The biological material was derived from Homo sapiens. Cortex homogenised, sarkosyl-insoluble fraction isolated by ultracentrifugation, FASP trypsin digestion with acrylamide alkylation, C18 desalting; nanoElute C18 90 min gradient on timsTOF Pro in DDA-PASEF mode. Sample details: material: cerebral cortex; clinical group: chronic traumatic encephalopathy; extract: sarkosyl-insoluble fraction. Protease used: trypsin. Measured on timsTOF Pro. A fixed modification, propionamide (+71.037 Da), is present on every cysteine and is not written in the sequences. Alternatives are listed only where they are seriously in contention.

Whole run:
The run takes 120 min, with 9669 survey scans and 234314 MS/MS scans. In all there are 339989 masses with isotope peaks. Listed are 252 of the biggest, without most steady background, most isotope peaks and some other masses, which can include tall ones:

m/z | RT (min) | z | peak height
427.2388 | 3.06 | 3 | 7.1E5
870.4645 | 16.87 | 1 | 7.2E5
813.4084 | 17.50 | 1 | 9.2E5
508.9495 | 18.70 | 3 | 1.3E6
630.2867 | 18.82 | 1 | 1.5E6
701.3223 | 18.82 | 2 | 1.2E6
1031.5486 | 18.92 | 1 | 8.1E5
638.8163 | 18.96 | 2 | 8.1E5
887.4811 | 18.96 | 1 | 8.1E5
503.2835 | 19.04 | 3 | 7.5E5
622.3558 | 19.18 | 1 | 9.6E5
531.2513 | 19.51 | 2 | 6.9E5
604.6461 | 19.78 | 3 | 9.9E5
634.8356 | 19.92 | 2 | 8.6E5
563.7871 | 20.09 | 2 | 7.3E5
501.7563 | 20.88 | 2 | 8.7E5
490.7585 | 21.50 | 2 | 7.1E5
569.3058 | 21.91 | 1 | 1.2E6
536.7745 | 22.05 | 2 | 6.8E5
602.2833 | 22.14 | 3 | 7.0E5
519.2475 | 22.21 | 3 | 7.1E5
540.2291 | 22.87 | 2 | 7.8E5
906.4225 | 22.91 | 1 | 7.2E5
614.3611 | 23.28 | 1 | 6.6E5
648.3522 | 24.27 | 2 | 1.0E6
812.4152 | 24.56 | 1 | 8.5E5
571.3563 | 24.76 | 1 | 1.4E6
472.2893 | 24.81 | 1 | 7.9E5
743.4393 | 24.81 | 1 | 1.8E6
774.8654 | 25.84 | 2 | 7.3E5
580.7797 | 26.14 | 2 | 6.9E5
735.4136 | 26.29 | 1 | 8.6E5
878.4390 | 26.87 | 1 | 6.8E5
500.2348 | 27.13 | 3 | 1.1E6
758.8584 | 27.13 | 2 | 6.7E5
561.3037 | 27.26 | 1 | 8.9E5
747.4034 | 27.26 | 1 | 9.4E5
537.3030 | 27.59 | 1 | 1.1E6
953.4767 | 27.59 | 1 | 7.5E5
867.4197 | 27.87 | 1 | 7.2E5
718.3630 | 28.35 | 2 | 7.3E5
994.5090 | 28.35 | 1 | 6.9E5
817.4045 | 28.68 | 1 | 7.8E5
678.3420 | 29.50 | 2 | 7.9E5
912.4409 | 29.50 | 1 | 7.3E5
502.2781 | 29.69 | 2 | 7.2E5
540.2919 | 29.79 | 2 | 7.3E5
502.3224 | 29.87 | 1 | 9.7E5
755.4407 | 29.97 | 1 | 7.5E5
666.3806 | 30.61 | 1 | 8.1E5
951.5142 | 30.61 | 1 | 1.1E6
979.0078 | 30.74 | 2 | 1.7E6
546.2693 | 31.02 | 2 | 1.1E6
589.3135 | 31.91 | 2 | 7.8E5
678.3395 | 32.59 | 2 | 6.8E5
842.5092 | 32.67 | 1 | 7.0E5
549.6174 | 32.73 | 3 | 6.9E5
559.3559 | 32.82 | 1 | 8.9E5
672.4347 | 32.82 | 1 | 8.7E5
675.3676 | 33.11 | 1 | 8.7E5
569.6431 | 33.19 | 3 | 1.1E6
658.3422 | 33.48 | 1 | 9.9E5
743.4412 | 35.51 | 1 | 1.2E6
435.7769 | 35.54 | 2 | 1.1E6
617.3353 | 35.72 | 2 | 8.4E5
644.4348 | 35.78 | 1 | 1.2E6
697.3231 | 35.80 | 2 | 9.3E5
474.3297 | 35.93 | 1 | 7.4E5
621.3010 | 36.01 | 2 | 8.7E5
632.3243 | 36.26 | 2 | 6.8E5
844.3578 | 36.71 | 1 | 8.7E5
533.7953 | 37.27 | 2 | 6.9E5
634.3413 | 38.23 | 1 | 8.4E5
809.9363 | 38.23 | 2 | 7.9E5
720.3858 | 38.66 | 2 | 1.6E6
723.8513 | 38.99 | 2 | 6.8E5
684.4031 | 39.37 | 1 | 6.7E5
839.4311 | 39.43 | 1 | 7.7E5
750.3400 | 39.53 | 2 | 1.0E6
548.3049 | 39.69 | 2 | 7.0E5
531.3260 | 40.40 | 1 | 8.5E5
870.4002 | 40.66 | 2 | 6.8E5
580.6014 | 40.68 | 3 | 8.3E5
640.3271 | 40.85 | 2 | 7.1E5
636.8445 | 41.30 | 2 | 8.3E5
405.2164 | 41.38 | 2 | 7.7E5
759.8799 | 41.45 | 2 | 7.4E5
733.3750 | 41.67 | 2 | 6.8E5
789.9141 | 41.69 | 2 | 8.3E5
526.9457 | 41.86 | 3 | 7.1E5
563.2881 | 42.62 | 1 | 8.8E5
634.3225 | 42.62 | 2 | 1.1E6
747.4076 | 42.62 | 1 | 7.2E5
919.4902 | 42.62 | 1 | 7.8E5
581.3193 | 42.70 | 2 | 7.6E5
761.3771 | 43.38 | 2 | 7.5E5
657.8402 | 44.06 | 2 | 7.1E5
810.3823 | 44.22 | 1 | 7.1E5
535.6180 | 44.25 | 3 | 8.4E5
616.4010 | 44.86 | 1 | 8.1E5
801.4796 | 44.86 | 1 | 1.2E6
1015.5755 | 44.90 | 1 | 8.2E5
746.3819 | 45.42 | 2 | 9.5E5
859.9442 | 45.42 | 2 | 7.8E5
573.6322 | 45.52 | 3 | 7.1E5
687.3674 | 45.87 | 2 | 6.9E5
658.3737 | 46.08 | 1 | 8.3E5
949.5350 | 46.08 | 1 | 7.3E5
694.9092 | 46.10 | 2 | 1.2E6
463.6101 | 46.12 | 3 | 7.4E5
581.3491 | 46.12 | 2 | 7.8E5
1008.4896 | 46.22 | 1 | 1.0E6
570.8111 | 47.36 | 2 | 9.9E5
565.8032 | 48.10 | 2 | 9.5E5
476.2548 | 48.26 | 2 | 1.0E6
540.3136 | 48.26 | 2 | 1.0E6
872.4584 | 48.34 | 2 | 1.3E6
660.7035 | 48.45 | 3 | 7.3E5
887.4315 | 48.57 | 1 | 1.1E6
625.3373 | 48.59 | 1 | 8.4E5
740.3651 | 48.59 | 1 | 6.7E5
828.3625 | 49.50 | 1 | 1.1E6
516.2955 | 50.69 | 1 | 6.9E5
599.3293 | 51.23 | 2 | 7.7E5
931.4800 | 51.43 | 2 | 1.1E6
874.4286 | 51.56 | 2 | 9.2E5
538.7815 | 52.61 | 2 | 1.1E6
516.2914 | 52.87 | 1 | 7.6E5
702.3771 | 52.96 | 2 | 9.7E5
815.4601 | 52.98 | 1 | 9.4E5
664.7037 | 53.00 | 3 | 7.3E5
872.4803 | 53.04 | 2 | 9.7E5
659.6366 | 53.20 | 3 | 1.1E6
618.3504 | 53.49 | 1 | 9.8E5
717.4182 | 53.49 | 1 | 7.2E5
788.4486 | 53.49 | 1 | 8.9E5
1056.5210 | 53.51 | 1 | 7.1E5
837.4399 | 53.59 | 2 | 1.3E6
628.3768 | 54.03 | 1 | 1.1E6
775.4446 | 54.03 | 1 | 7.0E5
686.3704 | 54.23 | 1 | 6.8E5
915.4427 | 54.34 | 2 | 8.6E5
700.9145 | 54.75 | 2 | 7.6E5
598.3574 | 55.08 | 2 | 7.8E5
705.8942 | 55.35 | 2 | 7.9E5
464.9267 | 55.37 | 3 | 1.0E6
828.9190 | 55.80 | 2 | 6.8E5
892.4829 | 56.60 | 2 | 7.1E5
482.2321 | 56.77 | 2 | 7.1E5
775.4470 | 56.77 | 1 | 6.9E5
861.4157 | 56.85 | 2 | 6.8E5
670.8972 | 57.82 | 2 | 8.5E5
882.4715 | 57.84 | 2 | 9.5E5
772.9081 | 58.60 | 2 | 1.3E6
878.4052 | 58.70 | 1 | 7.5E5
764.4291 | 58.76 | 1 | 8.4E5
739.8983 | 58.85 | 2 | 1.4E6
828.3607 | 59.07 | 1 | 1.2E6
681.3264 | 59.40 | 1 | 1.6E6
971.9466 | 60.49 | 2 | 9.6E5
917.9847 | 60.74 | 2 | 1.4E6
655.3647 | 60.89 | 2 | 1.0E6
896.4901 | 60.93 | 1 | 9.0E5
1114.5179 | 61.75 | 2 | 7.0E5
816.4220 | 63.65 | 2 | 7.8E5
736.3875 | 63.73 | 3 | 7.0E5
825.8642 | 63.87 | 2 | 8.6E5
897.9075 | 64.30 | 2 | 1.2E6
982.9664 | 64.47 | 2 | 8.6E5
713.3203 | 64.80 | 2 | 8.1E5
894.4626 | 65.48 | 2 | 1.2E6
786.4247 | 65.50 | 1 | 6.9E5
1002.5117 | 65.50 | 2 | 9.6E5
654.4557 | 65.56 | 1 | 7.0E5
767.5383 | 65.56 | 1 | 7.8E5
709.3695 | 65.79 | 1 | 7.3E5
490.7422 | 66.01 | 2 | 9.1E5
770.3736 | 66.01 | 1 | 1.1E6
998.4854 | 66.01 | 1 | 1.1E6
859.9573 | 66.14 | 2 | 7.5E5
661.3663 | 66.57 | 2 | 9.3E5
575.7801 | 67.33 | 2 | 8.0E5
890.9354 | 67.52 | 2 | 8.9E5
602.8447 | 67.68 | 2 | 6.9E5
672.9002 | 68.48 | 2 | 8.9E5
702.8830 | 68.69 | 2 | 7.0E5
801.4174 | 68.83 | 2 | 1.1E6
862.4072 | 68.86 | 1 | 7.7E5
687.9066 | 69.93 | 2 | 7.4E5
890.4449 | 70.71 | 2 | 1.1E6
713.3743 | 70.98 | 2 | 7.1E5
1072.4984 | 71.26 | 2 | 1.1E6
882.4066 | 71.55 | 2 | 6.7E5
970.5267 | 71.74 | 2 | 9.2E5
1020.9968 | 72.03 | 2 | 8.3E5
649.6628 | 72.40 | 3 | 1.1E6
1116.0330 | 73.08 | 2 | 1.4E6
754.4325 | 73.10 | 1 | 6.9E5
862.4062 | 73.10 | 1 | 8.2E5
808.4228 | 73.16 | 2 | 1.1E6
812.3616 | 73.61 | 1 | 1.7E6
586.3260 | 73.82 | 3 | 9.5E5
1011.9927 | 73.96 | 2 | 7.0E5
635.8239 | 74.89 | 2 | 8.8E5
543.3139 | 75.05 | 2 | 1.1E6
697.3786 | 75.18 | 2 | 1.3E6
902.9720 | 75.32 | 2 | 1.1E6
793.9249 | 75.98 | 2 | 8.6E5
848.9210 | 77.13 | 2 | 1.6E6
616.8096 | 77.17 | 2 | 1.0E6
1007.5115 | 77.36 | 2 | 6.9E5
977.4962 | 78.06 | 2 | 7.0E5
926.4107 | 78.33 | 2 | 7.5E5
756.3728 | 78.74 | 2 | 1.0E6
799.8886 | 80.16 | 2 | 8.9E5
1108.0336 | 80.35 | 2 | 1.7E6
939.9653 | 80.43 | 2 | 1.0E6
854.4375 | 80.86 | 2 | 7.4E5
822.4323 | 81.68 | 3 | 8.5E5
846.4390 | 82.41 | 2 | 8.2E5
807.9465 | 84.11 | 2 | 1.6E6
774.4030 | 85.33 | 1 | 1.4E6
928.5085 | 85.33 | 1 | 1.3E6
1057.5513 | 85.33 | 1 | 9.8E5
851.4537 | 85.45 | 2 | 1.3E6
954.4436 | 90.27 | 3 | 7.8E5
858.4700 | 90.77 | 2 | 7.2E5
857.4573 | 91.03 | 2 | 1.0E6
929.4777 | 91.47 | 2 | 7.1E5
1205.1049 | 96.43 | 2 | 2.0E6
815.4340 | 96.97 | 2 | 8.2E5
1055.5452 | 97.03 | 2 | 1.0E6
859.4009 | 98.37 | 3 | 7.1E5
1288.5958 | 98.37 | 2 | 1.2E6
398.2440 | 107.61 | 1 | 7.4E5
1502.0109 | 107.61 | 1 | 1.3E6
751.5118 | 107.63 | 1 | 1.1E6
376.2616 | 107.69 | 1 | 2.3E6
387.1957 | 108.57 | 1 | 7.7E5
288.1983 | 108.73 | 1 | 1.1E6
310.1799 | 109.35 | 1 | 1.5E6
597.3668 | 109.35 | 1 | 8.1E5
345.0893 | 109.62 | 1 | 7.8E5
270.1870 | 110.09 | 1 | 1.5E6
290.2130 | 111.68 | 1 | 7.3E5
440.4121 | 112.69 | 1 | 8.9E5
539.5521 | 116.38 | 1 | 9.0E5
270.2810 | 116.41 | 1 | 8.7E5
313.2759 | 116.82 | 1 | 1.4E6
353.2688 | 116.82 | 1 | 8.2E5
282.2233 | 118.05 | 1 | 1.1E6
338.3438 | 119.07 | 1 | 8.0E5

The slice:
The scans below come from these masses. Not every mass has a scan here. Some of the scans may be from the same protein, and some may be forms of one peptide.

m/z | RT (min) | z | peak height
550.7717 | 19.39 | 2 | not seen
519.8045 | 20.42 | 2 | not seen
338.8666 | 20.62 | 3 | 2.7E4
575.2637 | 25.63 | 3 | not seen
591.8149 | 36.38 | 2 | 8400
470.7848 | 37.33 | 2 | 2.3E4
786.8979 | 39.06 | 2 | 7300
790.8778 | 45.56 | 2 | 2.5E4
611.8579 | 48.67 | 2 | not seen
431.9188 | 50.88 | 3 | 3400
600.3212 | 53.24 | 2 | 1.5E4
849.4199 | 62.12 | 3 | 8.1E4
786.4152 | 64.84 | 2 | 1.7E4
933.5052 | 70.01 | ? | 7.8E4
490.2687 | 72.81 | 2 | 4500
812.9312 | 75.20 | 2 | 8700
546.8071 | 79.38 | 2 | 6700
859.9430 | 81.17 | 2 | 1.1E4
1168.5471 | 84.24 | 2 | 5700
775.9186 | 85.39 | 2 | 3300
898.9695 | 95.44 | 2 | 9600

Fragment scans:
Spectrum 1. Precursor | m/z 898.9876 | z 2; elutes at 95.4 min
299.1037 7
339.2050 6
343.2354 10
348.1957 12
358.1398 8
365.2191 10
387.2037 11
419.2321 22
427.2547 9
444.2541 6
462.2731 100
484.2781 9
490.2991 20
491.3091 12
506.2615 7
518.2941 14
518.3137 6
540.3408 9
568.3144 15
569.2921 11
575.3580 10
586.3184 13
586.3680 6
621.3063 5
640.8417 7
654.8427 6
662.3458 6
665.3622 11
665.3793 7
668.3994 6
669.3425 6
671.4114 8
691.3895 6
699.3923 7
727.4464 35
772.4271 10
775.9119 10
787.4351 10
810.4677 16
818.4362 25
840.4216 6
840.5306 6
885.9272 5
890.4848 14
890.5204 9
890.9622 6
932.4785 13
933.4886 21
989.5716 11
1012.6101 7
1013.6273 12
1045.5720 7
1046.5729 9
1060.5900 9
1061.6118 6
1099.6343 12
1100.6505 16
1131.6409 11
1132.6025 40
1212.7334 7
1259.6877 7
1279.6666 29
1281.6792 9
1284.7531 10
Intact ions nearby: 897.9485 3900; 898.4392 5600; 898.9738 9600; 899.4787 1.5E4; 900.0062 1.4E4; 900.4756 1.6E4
Leading candidate: FVTGLFSLNQDIPAFK (prob. 99%)
Protein: Exportin-1 (XPO1, O14980)
Ions assigned: 348.1957 = b3 | 365.2191 = y3 | 387.2037 = b4-H2O | 419.2321 = TGLF internal | 462.2731 = y4 | 490.2991 = a5 | 518.2941 = b5 | 575.3580 = y5 | 665.3622 = b6 | 775.9119 = y14^2 | 818.4362 = y7 | 890.4848 = p-NH3^2 | 932.4785 = y8 | 1045.5720 = y9 | 1046.5729 = y9+i | 1132.6025 = y10 | 1279.6666 = y11

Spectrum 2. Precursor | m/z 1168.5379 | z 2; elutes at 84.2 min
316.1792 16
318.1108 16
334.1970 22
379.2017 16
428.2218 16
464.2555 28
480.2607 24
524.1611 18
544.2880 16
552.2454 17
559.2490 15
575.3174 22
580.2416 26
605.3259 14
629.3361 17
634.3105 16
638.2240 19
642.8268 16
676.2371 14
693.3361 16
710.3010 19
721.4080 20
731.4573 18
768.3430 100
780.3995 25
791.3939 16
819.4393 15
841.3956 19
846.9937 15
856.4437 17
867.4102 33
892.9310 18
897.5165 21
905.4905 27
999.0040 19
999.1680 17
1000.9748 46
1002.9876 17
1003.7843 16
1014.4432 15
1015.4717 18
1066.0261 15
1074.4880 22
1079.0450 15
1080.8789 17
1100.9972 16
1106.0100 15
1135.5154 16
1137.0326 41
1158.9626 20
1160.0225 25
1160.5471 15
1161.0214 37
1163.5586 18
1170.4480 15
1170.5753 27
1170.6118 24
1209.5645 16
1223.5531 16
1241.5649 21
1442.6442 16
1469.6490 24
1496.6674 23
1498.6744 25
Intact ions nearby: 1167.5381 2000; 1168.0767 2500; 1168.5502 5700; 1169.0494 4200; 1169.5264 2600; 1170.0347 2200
Leading candidate: STM[+15.9949]PFLFCNINNVCNFASR (prob. 99%)
Protein: Collagen alpha-1(IV) chain (COL4A1, P02462)
Ions assigned: 318.1108 = b3-H2O | 552.2454 = a5 | 580.2416 = b5 | 768.3430 = y6 | 867.4102 = y7 | 1000.9748 = y16^2 | 1014.4432 = b8 | 1074.4880 = y17^2 | 1160.0225 = p-NH3^2 | 1223.5531 = b10-H2O | 1241.5649 = b10 | 1469.6490 = b12 | 1496.6674 = y12

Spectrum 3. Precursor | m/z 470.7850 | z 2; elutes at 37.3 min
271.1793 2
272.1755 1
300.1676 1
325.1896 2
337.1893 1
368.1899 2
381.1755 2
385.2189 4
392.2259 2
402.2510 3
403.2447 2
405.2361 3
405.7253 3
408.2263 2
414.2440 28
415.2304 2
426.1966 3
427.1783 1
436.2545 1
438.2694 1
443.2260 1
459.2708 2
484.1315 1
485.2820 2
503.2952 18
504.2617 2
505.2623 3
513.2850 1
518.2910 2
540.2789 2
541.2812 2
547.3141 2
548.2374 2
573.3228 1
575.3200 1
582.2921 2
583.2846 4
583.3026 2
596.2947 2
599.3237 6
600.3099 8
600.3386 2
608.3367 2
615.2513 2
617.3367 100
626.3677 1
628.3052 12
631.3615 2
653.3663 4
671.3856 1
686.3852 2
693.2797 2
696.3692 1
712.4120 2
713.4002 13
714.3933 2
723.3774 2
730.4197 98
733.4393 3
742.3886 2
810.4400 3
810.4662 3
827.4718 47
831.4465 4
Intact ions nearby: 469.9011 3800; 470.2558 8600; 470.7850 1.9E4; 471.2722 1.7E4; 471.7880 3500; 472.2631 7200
Leading candidate: LPLNTNIR (prob. 99%)
Protein: Exportin-1 (XPO1, O14980)
Ions assigned: 271.1793 = y2-NH3 | 300.1676 = y5-H2O^2 | 325.1896 = PLN internal | 385.2189 = y3-NH3 | 402.2510 = y3 | 405.2361 = y7-H2O^2 | 405.7253 = y7-NH3^2 | 414.2440 = y7^2 | 438.2694 = b4 | 443.2260 = LNTN internal | 485.2820 = y4-H2O | 503.2952 = y4 | 540.2789 = PLNTN internal | 599.3237 = y5-H2O | 600.3099 = y5-NH3 | 617.3367 = y5 | 653.3663 = b6 | 712.4120 = y6-H2O | 713.4002 = y6-NH3 | 730.4197 = y6 | 810.4400 = y7-NH3 | 827.4718 = y7

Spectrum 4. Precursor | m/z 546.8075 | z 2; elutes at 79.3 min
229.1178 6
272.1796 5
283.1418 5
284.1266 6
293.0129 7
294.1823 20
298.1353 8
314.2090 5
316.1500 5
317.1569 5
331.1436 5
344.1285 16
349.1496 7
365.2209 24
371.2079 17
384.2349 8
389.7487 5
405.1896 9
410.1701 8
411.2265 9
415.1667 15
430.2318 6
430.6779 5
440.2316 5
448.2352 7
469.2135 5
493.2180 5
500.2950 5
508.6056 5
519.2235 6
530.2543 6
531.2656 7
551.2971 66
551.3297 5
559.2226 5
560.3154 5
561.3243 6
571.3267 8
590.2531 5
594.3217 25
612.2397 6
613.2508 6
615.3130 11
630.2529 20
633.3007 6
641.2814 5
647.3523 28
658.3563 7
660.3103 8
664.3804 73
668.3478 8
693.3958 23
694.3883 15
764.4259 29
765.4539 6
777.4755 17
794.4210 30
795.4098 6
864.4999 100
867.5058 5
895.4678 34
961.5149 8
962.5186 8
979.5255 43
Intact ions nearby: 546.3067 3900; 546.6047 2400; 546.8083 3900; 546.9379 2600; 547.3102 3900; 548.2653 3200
Leading candidate: LDSIIWAFK (prob. 99%)
Protein: Exportin-1 (XPO1, O14980)
Ions assigned: 229.1178 = b2 | 294.1823 = y2 | 298.1353 = b3-H2O | 314.2090 = SII internal | 316.1500 = b3 | 365.2209 = y3 | 371.2079 = IWA internal | 405.1896 = WAF internal | 411.2265 = b4-H2O | 551.2971 = y4 | 647.3523 = y5-NH3 | 664.3804 = y5 | 777.4755 = y6 | 864.4999 = y7 | 961.5149 = y8-H2O | 962.5186 = y8-H2O+i | 979.5255 = y8

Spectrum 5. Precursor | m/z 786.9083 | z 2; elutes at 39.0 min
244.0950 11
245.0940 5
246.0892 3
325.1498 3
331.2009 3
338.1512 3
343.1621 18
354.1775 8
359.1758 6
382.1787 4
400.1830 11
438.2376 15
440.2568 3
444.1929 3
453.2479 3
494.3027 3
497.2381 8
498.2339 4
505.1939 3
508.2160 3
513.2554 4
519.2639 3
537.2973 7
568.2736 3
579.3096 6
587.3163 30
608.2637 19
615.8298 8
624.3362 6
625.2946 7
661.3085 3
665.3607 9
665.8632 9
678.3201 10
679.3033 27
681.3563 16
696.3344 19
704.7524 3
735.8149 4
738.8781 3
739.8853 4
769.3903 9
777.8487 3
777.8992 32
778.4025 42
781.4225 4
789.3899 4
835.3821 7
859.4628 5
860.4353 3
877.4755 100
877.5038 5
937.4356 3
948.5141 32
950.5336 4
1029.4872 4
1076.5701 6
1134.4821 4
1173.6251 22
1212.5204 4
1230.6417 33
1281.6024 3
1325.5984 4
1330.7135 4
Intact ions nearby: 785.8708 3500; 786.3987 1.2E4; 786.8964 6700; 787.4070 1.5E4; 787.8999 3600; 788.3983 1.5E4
Leading candidate: QDVGPQAPVGSVYQK (prob. 99%)
Protein: Drebrin-like protein (DBNL, Q9UJU6)
Ions assigned: 244.0950 = b2 | 325.1498 = b3-H2O | 343.1621 = b3 | 354.1775 = GPQA internal | 382.1787 = b4-H2O | 400.1830 = b4 | 438.2376 = y3 | 497.2381 = b5 | 537.2973 = y4 | 587.3163 = y11^2 | 608.2637 = b6-NH3 | 615.8298 = y12^2 | 624.3362 = y5 | 625.2946 = b6 | 665.3607 = y13^2 | 665.8632 = y13^2+i | 678.3201 = b7-H2O | 679.3033 = b7-NH3 | 681.3563 = y6 | 696.3344 = b7 | 777.8992 = p-H2O^2 | 778.4025 = p-NH3^2 | 859.4628 = y8-H2O | 877.4755 = y8 | 948.5141 = y9 | 1076.5701 = y10 | 1173.6251 = y11 | 1230.6417 = y12 | 1281.6024 = b13-NH3

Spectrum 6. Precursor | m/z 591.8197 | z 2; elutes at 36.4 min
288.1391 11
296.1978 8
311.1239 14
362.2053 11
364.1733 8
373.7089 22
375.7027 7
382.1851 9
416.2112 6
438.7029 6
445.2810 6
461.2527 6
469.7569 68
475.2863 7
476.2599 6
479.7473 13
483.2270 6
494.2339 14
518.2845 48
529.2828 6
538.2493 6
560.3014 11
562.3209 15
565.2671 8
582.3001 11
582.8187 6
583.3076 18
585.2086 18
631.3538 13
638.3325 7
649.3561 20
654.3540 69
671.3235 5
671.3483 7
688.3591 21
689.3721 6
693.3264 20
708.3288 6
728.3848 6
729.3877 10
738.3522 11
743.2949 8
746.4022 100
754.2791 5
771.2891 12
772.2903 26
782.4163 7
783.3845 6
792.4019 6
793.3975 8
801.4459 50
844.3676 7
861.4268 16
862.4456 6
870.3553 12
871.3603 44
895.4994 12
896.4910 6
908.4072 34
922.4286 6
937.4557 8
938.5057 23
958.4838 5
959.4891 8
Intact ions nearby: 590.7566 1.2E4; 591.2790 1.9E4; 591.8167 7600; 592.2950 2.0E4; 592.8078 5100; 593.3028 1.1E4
Leading candidate: FPHLQDAQVK (prob. 99%)
Protein: Exportin-1 (XPO1, O14980)
Ions assigned: 364.1733 = b3-H2O | 382.1851 = b3 | 445.2810 = y4 | 469.7569 = y8^2 | 476.2599 = PHLQ internal | 494.2339 = HLQD internal | 518.2845 = y9^2 | 560.3014 = y5 | 582.8187 = p-H2O^2 | 583.3076 = p-NH3^2 | 671.3235 = y6-NH3 | 688.3591 = y6 | 738.3522 = b6 | 801.4459 = y7 | 937.4557 = b8 | 938.5057 = y8

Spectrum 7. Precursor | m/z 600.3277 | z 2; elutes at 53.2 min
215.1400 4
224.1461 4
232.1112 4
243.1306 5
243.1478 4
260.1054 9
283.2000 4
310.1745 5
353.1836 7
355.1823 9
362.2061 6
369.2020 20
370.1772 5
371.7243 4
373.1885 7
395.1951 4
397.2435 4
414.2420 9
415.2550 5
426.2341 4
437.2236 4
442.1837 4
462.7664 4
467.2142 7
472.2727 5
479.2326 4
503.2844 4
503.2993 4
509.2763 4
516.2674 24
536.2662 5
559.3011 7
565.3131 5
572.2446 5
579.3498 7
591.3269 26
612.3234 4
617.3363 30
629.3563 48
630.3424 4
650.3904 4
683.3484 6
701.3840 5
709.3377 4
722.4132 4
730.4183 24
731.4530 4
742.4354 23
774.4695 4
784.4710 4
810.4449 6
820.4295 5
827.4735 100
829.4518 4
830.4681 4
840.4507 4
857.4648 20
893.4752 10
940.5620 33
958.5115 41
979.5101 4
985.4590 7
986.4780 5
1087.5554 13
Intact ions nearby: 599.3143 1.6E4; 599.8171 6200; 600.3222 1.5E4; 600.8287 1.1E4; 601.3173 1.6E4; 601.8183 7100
Compared with scan 3, this peptide measures about 259.09 Da heavier. The peaks in common include scan 3's y4, y5, y6, y7 and y7^2.
Leading candidate: QMLPLNTNIR (prob. 99%)
Protein: Exportin-1 (XPO1, O14980)
Ions assigned: 232.1112 = a2 | 260.1054 = b2 | 355.1823 = b3-H2O | 373.1885 = b3 | 414.2420 = y7^2 | 426.2341 = PLNT internal | 503.2993 = y4 | 565.3131 = b5-H2O | 591.3269 = p-H2O^2 | 617.3363 = y5 | 730.4183 = y6 | 810.4449 = y7-NH3 | 827.4735 = y7 | 940.5620 = y8

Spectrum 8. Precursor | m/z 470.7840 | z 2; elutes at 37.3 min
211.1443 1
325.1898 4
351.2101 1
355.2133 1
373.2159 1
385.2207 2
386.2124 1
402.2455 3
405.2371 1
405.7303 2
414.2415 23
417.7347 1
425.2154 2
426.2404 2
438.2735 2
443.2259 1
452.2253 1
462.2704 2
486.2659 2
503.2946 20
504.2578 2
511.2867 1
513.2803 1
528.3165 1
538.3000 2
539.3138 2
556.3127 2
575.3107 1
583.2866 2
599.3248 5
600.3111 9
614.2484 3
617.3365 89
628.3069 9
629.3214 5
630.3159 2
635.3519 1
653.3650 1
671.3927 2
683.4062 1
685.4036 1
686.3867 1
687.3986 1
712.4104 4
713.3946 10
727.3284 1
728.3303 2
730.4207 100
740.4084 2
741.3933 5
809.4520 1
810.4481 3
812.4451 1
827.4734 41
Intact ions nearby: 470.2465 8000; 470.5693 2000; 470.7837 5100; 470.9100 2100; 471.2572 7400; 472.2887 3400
The same precursor as scan 3 and at about the same time. Recurring here: that scan's b4, b6, y3, y4, y5, y6, y7 and y7^2.
Leading candidate: LPLNTNIR (prob. 99%)
Protein: Exportin-1 (XPO1, O14980)
Ions assigned: 211.1443 = b2 | 325.1898 = PLN internal | 385.2207 = y3-NH3 | 402.2455 = y3 | 405.2371 = y7-H2O^2 | 405.7303 = y7-NH3^2 | 414.2415 = y7^2 | 438.2735 = b4 | 443.2259 = LNTN internal | 462.2704 = p-NH3^2 | 486.2659 = y4-NH3 | 503.2946 = y4 | 539.3138 = b5 | 599.3248 = y5-H2O | 600.3111 = y5-NH3 | 617.3365 = y5 | 635.3519 = b6-H2O | 653.3650 = b6 | 712.4104 = y6-H2O | 713.3946 = y6-NH3 | 730.4207 = y6 | 810.4481 = y7-NH3 | 827.4734 = y7

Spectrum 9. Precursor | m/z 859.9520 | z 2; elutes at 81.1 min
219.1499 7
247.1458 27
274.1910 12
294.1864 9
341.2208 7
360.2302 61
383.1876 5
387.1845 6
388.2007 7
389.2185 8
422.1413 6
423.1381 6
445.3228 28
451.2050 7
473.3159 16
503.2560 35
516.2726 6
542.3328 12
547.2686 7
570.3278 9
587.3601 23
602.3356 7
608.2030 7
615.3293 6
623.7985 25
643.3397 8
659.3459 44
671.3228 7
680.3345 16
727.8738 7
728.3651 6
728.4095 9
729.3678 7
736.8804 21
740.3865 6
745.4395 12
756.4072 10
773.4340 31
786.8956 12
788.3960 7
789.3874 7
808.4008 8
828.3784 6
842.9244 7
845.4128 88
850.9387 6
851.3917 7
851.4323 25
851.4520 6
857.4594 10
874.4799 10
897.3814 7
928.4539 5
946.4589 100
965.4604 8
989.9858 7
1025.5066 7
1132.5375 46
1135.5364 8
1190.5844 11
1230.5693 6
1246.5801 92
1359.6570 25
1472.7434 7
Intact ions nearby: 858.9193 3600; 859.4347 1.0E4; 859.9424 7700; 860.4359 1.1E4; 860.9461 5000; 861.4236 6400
Leading candidate: FVLINWTGEGVNDVR (prob. 99%)
Protein: Drebrin-like protein (DBNL, Q9UJU6)
Ions assigned: 219.1499 = a2 | 247.1458 = b2 | 274.1910 = y2 | 341.2208 = LIN internal | 360.2302 = b3 | 389.2185 = y3 | 473.3159 = b4 | 503.2560 = y4 | 570.3278 = b5-NH3 | 587.3601 = b5 | 602.3356 = y5 | 623.7985 = y11^2 | 659.3459 = y6 | 671.3228 = y12-H2O^2 | 680.3345 = y12^2 | 727.8738 = y13-H2O^2 | 728.3651 = y13-NH3^2 | 736.8804 = y13^2 | 745.4395 = a6 | 756.4072 = b6-NH3 | 773.4340 = b6 | 788.3960 = y7 | 828.3784 = y8-NH3 | 845.4128 = y8 | 850.9387 = p-H2O^2 | 851.4323 = p-NH3^2 | 857.4594 = b7-NH3 | 874.4799 = b7 | 928.4539 = y9-H2O | 946.4589 = y9 | 1132.5375 = y10 | 1246.5801 = y11 | 1359.6570 = y12 | 1472.7434 = y13

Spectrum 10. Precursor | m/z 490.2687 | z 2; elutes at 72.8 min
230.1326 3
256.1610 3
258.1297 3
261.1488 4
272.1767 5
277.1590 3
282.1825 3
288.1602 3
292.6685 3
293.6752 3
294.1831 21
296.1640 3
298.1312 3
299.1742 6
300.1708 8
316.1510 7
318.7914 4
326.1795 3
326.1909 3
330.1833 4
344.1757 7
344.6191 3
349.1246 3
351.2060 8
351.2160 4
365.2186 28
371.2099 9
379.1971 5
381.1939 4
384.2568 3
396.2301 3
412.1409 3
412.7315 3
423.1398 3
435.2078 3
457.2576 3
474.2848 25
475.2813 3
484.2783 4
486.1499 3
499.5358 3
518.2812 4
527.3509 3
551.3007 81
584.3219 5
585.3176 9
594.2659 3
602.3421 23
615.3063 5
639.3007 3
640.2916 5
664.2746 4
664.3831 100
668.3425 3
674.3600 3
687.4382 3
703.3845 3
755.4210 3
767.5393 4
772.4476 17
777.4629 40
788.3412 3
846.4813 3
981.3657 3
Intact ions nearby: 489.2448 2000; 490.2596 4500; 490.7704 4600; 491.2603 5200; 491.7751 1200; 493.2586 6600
Relative to scan 4, the neutral mass is about 113.08 Da lighter. Shared peaks include that scan's y2, y3, y4, y5 and y6.
Leading candidate: DSIIWAFK (prob. 98%)
Protein: Exportin-1 (XPO1, O14980)
Ions assigned: 272.1767 = IW-CO internal | 277.1590 = y2-NH3 | 288.1602 = a3 | 294.1831 = y2 | 300.1708 = IW internal | 316.1510 = b3 | 365.2186 = y3 | 371.2099 = IWA internal | 518.2812 = IWAF internal | 551.3007 = y4 | 615.3063 = b5 | 664.3831 = y5 | 668.3425 = b6-H2O | 777.4629 = y6 | 846.4813 = y7-H2O

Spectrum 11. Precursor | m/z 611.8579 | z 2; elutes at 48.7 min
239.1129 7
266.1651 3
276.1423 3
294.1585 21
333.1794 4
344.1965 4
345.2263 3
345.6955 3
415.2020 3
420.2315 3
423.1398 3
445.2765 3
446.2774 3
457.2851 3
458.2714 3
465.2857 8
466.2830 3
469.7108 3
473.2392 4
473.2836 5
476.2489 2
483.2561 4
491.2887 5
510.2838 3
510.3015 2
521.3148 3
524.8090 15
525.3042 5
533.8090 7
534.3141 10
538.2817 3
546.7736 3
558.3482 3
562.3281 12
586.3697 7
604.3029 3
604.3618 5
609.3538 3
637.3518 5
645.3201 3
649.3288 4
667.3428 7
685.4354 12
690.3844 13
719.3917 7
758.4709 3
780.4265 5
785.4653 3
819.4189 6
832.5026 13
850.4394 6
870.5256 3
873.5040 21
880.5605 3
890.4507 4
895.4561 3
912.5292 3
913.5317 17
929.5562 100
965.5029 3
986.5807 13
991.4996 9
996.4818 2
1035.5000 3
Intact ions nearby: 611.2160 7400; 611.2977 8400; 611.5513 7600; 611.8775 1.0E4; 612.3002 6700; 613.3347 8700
Leading candidate: VGHPFVIQLGR (prob. 99%)
Protein: Exportin-1 (XPO1, O14980)
Ions assigned: 266.1651 = a3 | 276.1423 = b3-H2O | 294.1585 = b3 | 344.1965 = PFV internal | 345.2263 = y3 | 457.2851 = PFVI internal | 465.2857 = y8^2 | 473.2836 = y4 | 510.2838 = a5 | 524.8090 = b10^2 | 525.3042 = y9-NH3^2 | 533.8090 = y9^2 | 538.2817 = b5 | 562.3281 = y10^2 | 586.3697 = y5 | 609.3538 = a6 | 637.3518 = b6 | 685.4354 = y6 | 832.5026 = y7 | 912.5292 = y8-NH3 | 929.5562 = y8

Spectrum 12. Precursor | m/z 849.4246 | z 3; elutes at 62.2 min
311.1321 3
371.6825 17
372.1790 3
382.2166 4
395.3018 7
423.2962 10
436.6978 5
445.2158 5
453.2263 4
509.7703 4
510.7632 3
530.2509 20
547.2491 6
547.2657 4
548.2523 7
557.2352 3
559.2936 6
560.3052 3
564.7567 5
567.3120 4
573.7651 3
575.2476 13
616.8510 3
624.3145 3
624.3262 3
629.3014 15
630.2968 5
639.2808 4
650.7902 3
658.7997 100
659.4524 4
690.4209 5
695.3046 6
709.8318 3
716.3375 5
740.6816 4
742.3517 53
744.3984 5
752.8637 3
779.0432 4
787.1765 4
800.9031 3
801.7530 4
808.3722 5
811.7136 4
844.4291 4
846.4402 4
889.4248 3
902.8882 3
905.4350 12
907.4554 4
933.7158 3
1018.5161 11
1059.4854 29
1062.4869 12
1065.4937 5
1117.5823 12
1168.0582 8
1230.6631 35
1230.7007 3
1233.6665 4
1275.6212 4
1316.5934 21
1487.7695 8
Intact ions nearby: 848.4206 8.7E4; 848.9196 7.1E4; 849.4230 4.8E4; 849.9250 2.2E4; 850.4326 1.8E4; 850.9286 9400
Leading candidate: IVPLP[+15.9949]GPP[+15.9949]GAEGLP[+15.9949]GSP[+15.9949]GFP[+15.9949]GPQGDR (prob. 35%)
Protein: Collagen alpha-1(IV) chain (COL4A1, P02462), if the peptide is right
Ions assigned: 371.6825 = y7^2 | 395.3018 = a4 | 423.2962 = b4 | 436.6978 = y8-NH3^2 | 445.2158 = y8^2 | 530.2509 = y10^2 | 564.7567 = y11-H2O^2 | 573.7651 = y11^2 | 575.2476 = P[+15.9949]GSP[+15.9949]GF internal | 629.3014 = y6 | 658.7997 = y13^2 | 690.4209 = b7 | 742.3517 = y7 | 808.3722 = y16^2 | 889.4248 = y8 | 1059.4854 = y10 | 1062.4869 = y22^2 | 1117.5823 = b12 | 1230.6631 = b13 | 1316.5934 = y13 | 1487.7695 = b16

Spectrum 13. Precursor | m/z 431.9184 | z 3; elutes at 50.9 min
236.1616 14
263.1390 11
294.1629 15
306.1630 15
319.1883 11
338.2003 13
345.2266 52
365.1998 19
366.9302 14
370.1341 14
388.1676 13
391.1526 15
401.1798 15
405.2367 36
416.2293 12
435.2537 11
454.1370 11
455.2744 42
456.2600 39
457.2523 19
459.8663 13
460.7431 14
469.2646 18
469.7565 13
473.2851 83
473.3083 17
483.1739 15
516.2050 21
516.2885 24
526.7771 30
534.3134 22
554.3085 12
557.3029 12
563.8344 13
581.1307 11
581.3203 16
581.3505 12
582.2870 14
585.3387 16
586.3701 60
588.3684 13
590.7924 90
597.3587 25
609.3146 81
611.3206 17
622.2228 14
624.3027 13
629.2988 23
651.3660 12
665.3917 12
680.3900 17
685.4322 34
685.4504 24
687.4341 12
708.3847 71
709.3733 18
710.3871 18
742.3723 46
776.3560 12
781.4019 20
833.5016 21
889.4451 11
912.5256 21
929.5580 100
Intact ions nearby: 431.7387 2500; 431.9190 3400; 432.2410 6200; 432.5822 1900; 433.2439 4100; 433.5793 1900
Relative to scan 11, this peptide measures about 71.03 Da heavier. Recurring here: that scan's y3, y4, y5, y6 and y8. Moved by the same mass: that scan's b3 to 365.1998 (b4 here), b5 to 609.3146 (b6 here), b6 to 708.3847 (b7 here).
Leading candidate: AVGHPFVIQLGR (prob. 90%)
Protein: Exportin-1 (XPO1, O14980)
Ions assigned: 345.2266 = y3 | 365.1998 = b4 | 455.2744 = y4-H2O | 456.2600 = y4-NH3 | 473.2851 = y4 | 581.3203 = a6 | 585.3387 = PFVIQ internal | 586.3701 = y5 | 609.3146 = b6 | 680.3900 = a7 | 685.4322 = y6 | 708.3847 = b7 | 912.5256 = y8-NH3 | 929.5580 = y8

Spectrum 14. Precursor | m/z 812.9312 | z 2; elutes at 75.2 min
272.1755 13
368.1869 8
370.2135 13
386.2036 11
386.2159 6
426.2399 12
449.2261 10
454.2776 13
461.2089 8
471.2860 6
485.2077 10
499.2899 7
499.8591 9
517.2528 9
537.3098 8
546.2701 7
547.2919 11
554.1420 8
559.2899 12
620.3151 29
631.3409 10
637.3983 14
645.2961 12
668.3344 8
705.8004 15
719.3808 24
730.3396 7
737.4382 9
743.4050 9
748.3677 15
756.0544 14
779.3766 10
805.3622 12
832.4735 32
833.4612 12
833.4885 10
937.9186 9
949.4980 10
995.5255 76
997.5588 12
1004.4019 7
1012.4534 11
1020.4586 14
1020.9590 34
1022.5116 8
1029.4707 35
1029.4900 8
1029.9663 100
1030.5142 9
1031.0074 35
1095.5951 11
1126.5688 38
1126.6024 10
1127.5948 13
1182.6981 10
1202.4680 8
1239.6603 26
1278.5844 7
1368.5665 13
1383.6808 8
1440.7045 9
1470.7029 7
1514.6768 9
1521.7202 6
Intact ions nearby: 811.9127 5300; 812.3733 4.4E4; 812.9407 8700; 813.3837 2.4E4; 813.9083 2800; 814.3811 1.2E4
Leading candidate: IASNIMYIVGQYPR (prob. 99%)
Protein: Exportin-1 (XPO1, O14980)
Ions assigned: 272.1755 = y2 | 368.1869 = b4-H2O | 386.2036 = b4 | 499.2899 = b5 | 546.2701 = y4-NH3 | 620.3151 = y5 | 719.3808 = y6 | 832.4735 = y7 | 995.5255 = y8 | 1126.5688 = y9 | 1239.6603 = y10 | 1440.7045 = y12

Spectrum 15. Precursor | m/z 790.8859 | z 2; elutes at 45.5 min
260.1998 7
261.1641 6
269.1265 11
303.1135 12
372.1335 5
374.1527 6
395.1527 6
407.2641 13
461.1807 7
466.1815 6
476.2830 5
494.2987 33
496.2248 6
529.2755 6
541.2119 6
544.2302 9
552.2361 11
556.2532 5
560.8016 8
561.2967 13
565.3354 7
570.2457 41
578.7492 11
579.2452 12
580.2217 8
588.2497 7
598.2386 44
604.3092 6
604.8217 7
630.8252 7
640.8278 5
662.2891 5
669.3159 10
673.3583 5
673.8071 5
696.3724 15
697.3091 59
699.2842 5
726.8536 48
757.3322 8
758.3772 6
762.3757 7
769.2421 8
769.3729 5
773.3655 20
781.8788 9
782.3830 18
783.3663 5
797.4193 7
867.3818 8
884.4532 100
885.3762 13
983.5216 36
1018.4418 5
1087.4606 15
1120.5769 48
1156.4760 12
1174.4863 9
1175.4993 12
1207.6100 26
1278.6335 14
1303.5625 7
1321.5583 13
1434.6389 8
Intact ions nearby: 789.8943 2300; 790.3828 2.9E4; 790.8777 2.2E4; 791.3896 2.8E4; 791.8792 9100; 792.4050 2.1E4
Leading candidate: GACASHVSTMASFLK (prob. 99%)
Protein: Drebrin-like protein (DBNL, Q9UJU6)
Ions assigned: 260.1998 = y2 | 303.1135 = b3 | 374.1527 = b4 | 407.2641 = y3 | 461.1807 = b5 | 476.2830 = y4-H2O | 494.2987 = y4 | 544.2302 = b11^2 | 560.8016 = y10^2 | 565.3354 = y5 | 570.2457 = a6 | 578.7492 = b12-H2O^2 | 580.2217 = b6-H2O | 598.2386 = b6 | 604.3092 = y11^2 | 630.8252 = y12-H2O^2 | 669.3159 = a7 | 696.3724 = y6 | 697.3091 = b7 | 726.8536 = y13^2 | 762.3757 = y14^2 | 781.8788 = p-H2O^2 | 782.3830 = p-NH3^2 | 797.4193 = y7 | 867.3818 = b9-H2O | 884.4532 = y8 | 885.3762 = b9 | 983.5216 = y9 | 1087.4606 = b11 | 1120.5769 = y10 | 1156.4760 = b12-H2O | 1174.4863 = b12 | 1175.4993 = b12+i | 1207.6100 = y11 | 1278.6335 = y12 | 1303.5625 = b13-H2O | 1321.5583 = b13 | 1434.6389 = b14

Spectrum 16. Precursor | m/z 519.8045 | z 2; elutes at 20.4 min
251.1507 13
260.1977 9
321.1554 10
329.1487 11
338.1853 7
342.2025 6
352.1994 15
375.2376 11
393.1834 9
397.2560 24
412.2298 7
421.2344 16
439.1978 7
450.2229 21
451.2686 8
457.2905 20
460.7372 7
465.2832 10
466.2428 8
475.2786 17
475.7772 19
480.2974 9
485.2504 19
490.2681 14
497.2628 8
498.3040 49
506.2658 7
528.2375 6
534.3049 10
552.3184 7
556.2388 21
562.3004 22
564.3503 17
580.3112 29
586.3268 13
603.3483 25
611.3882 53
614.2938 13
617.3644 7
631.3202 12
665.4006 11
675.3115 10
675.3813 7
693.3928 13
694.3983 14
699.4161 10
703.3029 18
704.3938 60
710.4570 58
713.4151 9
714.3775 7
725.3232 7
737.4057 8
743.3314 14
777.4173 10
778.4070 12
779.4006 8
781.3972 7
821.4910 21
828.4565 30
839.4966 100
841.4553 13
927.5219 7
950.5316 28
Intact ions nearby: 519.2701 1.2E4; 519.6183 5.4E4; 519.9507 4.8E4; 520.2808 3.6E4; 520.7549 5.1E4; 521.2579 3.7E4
Leading candidate: AQEVLTHLK (prob. 99%)
Protein: Exportin-1 (XPO1, O14980)
Ions assigned: 260.1977 = y2 | 329.1487 = b3 | 342.2025 = EVL internal | 352.1994 = LTH internal | 397.2560 = y3 | 451.2686 = VLTH internal | 465.2832 = LTHL internal | 475.2786 = y8-H2O^2 | 475.7772 = y8-H2O^2+i | 480.2974 = y4-H2O | 498.3040 = y4 | 611.3882 = y5 | 710.4570 = y6 | 779.4006 = b7 | 821.4910 = y7-H2O | 839.4966 = y7 | 950.5316 = y8-NH3

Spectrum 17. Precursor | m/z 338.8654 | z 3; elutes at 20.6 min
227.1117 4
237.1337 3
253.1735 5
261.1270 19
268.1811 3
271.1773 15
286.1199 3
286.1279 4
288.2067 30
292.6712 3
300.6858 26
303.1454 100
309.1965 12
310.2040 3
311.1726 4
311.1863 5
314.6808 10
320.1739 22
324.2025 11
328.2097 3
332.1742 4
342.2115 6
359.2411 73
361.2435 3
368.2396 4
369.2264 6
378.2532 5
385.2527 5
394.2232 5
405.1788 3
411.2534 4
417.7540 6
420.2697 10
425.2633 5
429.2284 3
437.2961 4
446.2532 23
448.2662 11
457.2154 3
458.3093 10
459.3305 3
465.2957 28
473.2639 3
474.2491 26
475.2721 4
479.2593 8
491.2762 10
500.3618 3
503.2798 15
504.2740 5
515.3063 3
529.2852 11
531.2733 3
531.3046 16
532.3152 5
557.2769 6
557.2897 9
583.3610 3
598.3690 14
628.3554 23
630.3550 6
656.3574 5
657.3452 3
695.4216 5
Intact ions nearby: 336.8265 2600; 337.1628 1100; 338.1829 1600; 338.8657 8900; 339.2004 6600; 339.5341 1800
Leading candidate: none found

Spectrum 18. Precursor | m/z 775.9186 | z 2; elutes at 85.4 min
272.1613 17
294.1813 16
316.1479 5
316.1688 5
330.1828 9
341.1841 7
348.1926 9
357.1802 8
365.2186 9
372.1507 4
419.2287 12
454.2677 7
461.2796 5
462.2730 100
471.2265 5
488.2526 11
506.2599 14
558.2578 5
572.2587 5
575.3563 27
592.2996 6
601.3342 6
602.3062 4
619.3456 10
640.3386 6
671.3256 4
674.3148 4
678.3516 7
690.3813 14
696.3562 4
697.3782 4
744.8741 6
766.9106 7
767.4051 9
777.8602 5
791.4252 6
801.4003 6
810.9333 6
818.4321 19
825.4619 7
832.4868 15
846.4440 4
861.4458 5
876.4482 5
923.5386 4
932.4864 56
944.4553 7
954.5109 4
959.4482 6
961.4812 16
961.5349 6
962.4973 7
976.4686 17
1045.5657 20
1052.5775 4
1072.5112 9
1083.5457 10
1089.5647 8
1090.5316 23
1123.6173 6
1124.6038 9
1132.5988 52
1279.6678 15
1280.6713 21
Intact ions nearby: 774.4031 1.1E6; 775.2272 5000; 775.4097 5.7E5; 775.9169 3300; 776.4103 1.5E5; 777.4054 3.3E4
Relative to scan 1, this peptide measures about 246.14 Da lighter. Shared peaks include scan 1's y3, y4, y5, y7, y8, y9, y10 and y11. Moved by the same mass: that scan's b5 to 272.1613 (b3 here), b6 to 419.2287 (b4 here).
Leading candidate: TGLFSLNQDIPAFK (prob. 99%)
Protein: Exportin-1 (XPO1, O14980)
Ions assigned: 272.1613 = b3 | 294.1813 = y2 | 348.1926 = y3-NH3 | 365.2186 = y3 | 419.2287 = b4 | 462.2730 = y4 | 488.2526 = b5-H2O | 506.2599 = b5 | 575.3563 = y5 | 601.3342 = b6-H2O | 619.3456 = b6 | 640.3386 = y11^2 | 690.3813 = y6 | 766.9106 = p-H2O^2 | 767.4051 = p-NH3^2 | 818.4321 = y7 | 861.4458 = b8 | 932.4864 = y8 | 959.4482 = b9-NH3 | 976.4686 = b9 | 1045.5657 = y9 | 1089.5647 = b10 | 1132.5988 = y10 | 1279.6678 = y11 | 1280.6713 = y11+i

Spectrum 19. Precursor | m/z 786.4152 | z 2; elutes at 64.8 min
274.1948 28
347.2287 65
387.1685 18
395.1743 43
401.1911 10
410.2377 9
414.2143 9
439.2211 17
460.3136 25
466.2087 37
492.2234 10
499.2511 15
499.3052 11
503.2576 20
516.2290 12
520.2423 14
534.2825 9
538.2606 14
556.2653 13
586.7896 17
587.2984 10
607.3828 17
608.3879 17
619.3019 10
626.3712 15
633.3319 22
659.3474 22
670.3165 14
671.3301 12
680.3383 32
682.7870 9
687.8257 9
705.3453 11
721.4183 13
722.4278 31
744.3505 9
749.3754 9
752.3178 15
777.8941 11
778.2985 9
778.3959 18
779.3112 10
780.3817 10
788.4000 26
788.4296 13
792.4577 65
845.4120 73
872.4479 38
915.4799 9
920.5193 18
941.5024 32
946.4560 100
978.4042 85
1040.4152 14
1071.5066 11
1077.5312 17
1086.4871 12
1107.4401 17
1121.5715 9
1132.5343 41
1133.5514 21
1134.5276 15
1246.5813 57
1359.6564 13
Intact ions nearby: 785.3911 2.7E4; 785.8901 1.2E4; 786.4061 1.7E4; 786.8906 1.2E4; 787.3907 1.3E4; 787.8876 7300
Relative to scan 9, this peptide measures about 147.07 Da lighter. Shared peaks include that scan's y6, y7, y8, y9, y10, y11, y12 and y12^2. Moved by the same mass: scan 9's b6 to 626.3712 (b5 here).
Leading candidate: VLINWTGEGVNDVR (prob. 99%)
Protein: Drebrin-like protein (DBNL, Q9UJU6)
Ions assigned: 414.2143 = INW internal | 503.2576 = y4 | 626.3712 = b5 | 659.3474 = y6 | 671.3301 = y12-H2O^2 | 680.3383 = y12^2 | 777.8941 = p-NH3^2 | 778.3959 = p-NH3^2+i | 788.4000 = y7 | 845.4120 = y8 | 946.4560 = y9 | 1132.5343 = y10 | 1246.5813 = y11 | 1359.6564 = y12

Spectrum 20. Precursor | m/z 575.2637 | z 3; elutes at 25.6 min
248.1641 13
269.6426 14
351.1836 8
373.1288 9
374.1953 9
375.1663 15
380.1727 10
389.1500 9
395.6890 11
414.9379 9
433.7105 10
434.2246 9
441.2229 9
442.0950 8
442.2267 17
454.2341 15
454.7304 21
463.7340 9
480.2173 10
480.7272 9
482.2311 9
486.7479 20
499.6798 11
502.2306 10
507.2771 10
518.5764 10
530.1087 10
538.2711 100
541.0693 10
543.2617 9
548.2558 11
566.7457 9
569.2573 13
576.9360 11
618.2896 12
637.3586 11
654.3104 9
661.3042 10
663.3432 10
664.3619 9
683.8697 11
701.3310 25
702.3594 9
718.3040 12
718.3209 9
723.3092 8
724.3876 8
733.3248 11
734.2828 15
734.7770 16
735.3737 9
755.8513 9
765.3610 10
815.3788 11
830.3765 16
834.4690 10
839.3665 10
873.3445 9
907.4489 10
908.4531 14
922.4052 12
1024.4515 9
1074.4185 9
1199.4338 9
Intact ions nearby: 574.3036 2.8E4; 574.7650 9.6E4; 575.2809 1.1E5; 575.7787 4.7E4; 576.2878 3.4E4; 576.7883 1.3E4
Leading candidate: M[+15.9949]INKDFEEYPEHR (prob. 99%)
Protein: Exportin-1 (XPO1, O14980)
Ions assigned: 269.6426 = y4^2 | 375.1663 = b3 | 441.2229 = y3 | 480.2173 = y7^2 | 538.2711 = y4 | 569.2573 = p-H2O^3 | 618.2896 = b5 | 701.3310 = y5 | 765.3610 = b6 | 830.3765 = y6

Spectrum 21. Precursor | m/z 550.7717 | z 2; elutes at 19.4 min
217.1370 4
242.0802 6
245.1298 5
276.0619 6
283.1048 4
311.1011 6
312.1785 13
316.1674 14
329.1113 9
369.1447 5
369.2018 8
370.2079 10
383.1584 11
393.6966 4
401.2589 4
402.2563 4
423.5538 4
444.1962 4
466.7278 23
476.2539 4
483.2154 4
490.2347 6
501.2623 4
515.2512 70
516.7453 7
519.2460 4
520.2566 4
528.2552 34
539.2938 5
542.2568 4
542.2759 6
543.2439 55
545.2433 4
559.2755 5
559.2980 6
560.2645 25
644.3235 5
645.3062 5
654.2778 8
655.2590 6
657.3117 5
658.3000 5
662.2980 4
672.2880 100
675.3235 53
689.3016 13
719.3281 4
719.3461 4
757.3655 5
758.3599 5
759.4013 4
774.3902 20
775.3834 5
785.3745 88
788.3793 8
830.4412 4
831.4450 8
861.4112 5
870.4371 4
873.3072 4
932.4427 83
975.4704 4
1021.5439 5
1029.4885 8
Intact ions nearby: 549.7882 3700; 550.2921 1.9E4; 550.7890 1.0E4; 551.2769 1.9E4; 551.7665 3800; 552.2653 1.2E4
Leading candidate: APFIECHGR (prob. 99%)
Protein: Collagen alpha-1(IV) chain (COL4A1, P02462) (or a close relative)
Ions assigned: 245.1298 = PF internal | 316.1674 = b3 | 369.2018 = y3 | 466.7278 = y7^2 | 515.2512 = y8^2 | 542.2568 = p-NH3^2 | 543.2439 = y4 | 654.2778 = y5-H2O | 655.2590 = y5-NH3 | 672.2880 = y5 | 785.3745 = y6 | 932.4427 = y7 | 1029.4885 = y8

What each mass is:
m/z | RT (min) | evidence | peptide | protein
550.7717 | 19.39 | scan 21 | APFIECHGR | COL4A1 (or a close relative)
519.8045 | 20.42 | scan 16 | AQEVLTHLK | XPO1
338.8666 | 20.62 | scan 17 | unknown | -
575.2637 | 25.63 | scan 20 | M[+15.9949]INKDFEEYPEHR | XPO1
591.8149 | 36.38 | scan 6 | FPHLQDAQVK | XPO1
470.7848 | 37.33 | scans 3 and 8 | LPLNTNIR | XPO1
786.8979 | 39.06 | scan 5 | QDVGPQAPVGSVYQK | DBNL
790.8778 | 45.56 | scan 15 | GACASHVSTMASFLK | DBNL
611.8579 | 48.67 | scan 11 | VGHPFVIQLGR | XPO1
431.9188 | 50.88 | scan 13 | AVGHPFVIQLGR | XPO1
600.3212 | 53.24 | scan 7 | QMLPLNTNIR | XPO1
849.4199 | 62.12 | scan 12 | IVPLP[+15.9949]GPP[+15.9949]GAEGLP[+15.9949]GSP[+15.9949]GFP[+15.9949]GPQGDR (only a guess) | COL4A1, if the peptide is right
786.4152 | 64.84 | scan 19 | VLINWTGEGVNDVR | DBNL
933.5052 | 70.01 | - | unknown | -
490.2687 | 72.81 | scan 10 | DSIIWAFK | XPO1
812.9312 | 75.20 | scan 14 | IASNIMYIVGQYPR | XPO1
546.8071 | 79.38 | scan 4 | LDSIIWAFK | XPO1
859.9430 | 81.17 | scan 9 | FVLINWTGEGVNDVR | DBNL
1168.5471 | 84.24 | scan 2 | STM[+15.9949]PFLFCNINNVCNFASR | COL4A1
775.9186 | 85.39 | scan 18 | TGLFSLNQDIPAFK | XPO1
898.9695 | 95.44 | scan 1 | FVTGLFSLNQDIPAFK | XPO1

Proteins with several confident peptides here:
- Scans 1, 3, 4, 6, 7, 8, 10, 11, 13, 14, 16, 18 and 20: 12 peptides of Exportin-1 (XPO1, O14980). These scans cover residues 46-54, 296-305, 540-553, 701-712, 833-845, 875-883, 986-995 and 997-1012 of its 1071 residues.
- Scans 2 and 21: 2 peptides of Collagen alpha-1(IV) chain (COL4A1, P02462). These scans cover residues 1498-1516 and 1611-1619 of its 1669 residues. 1 of the peptides could also come from a close relative. Scan 12 may belong here too.
- Scans 5, 9, 15 and 19: 4 peptides of Drebrin-like protein (DBNL, Q9UJU6). These scans cover residues 79-93, 95-109 and 150-164 of its 430 residues.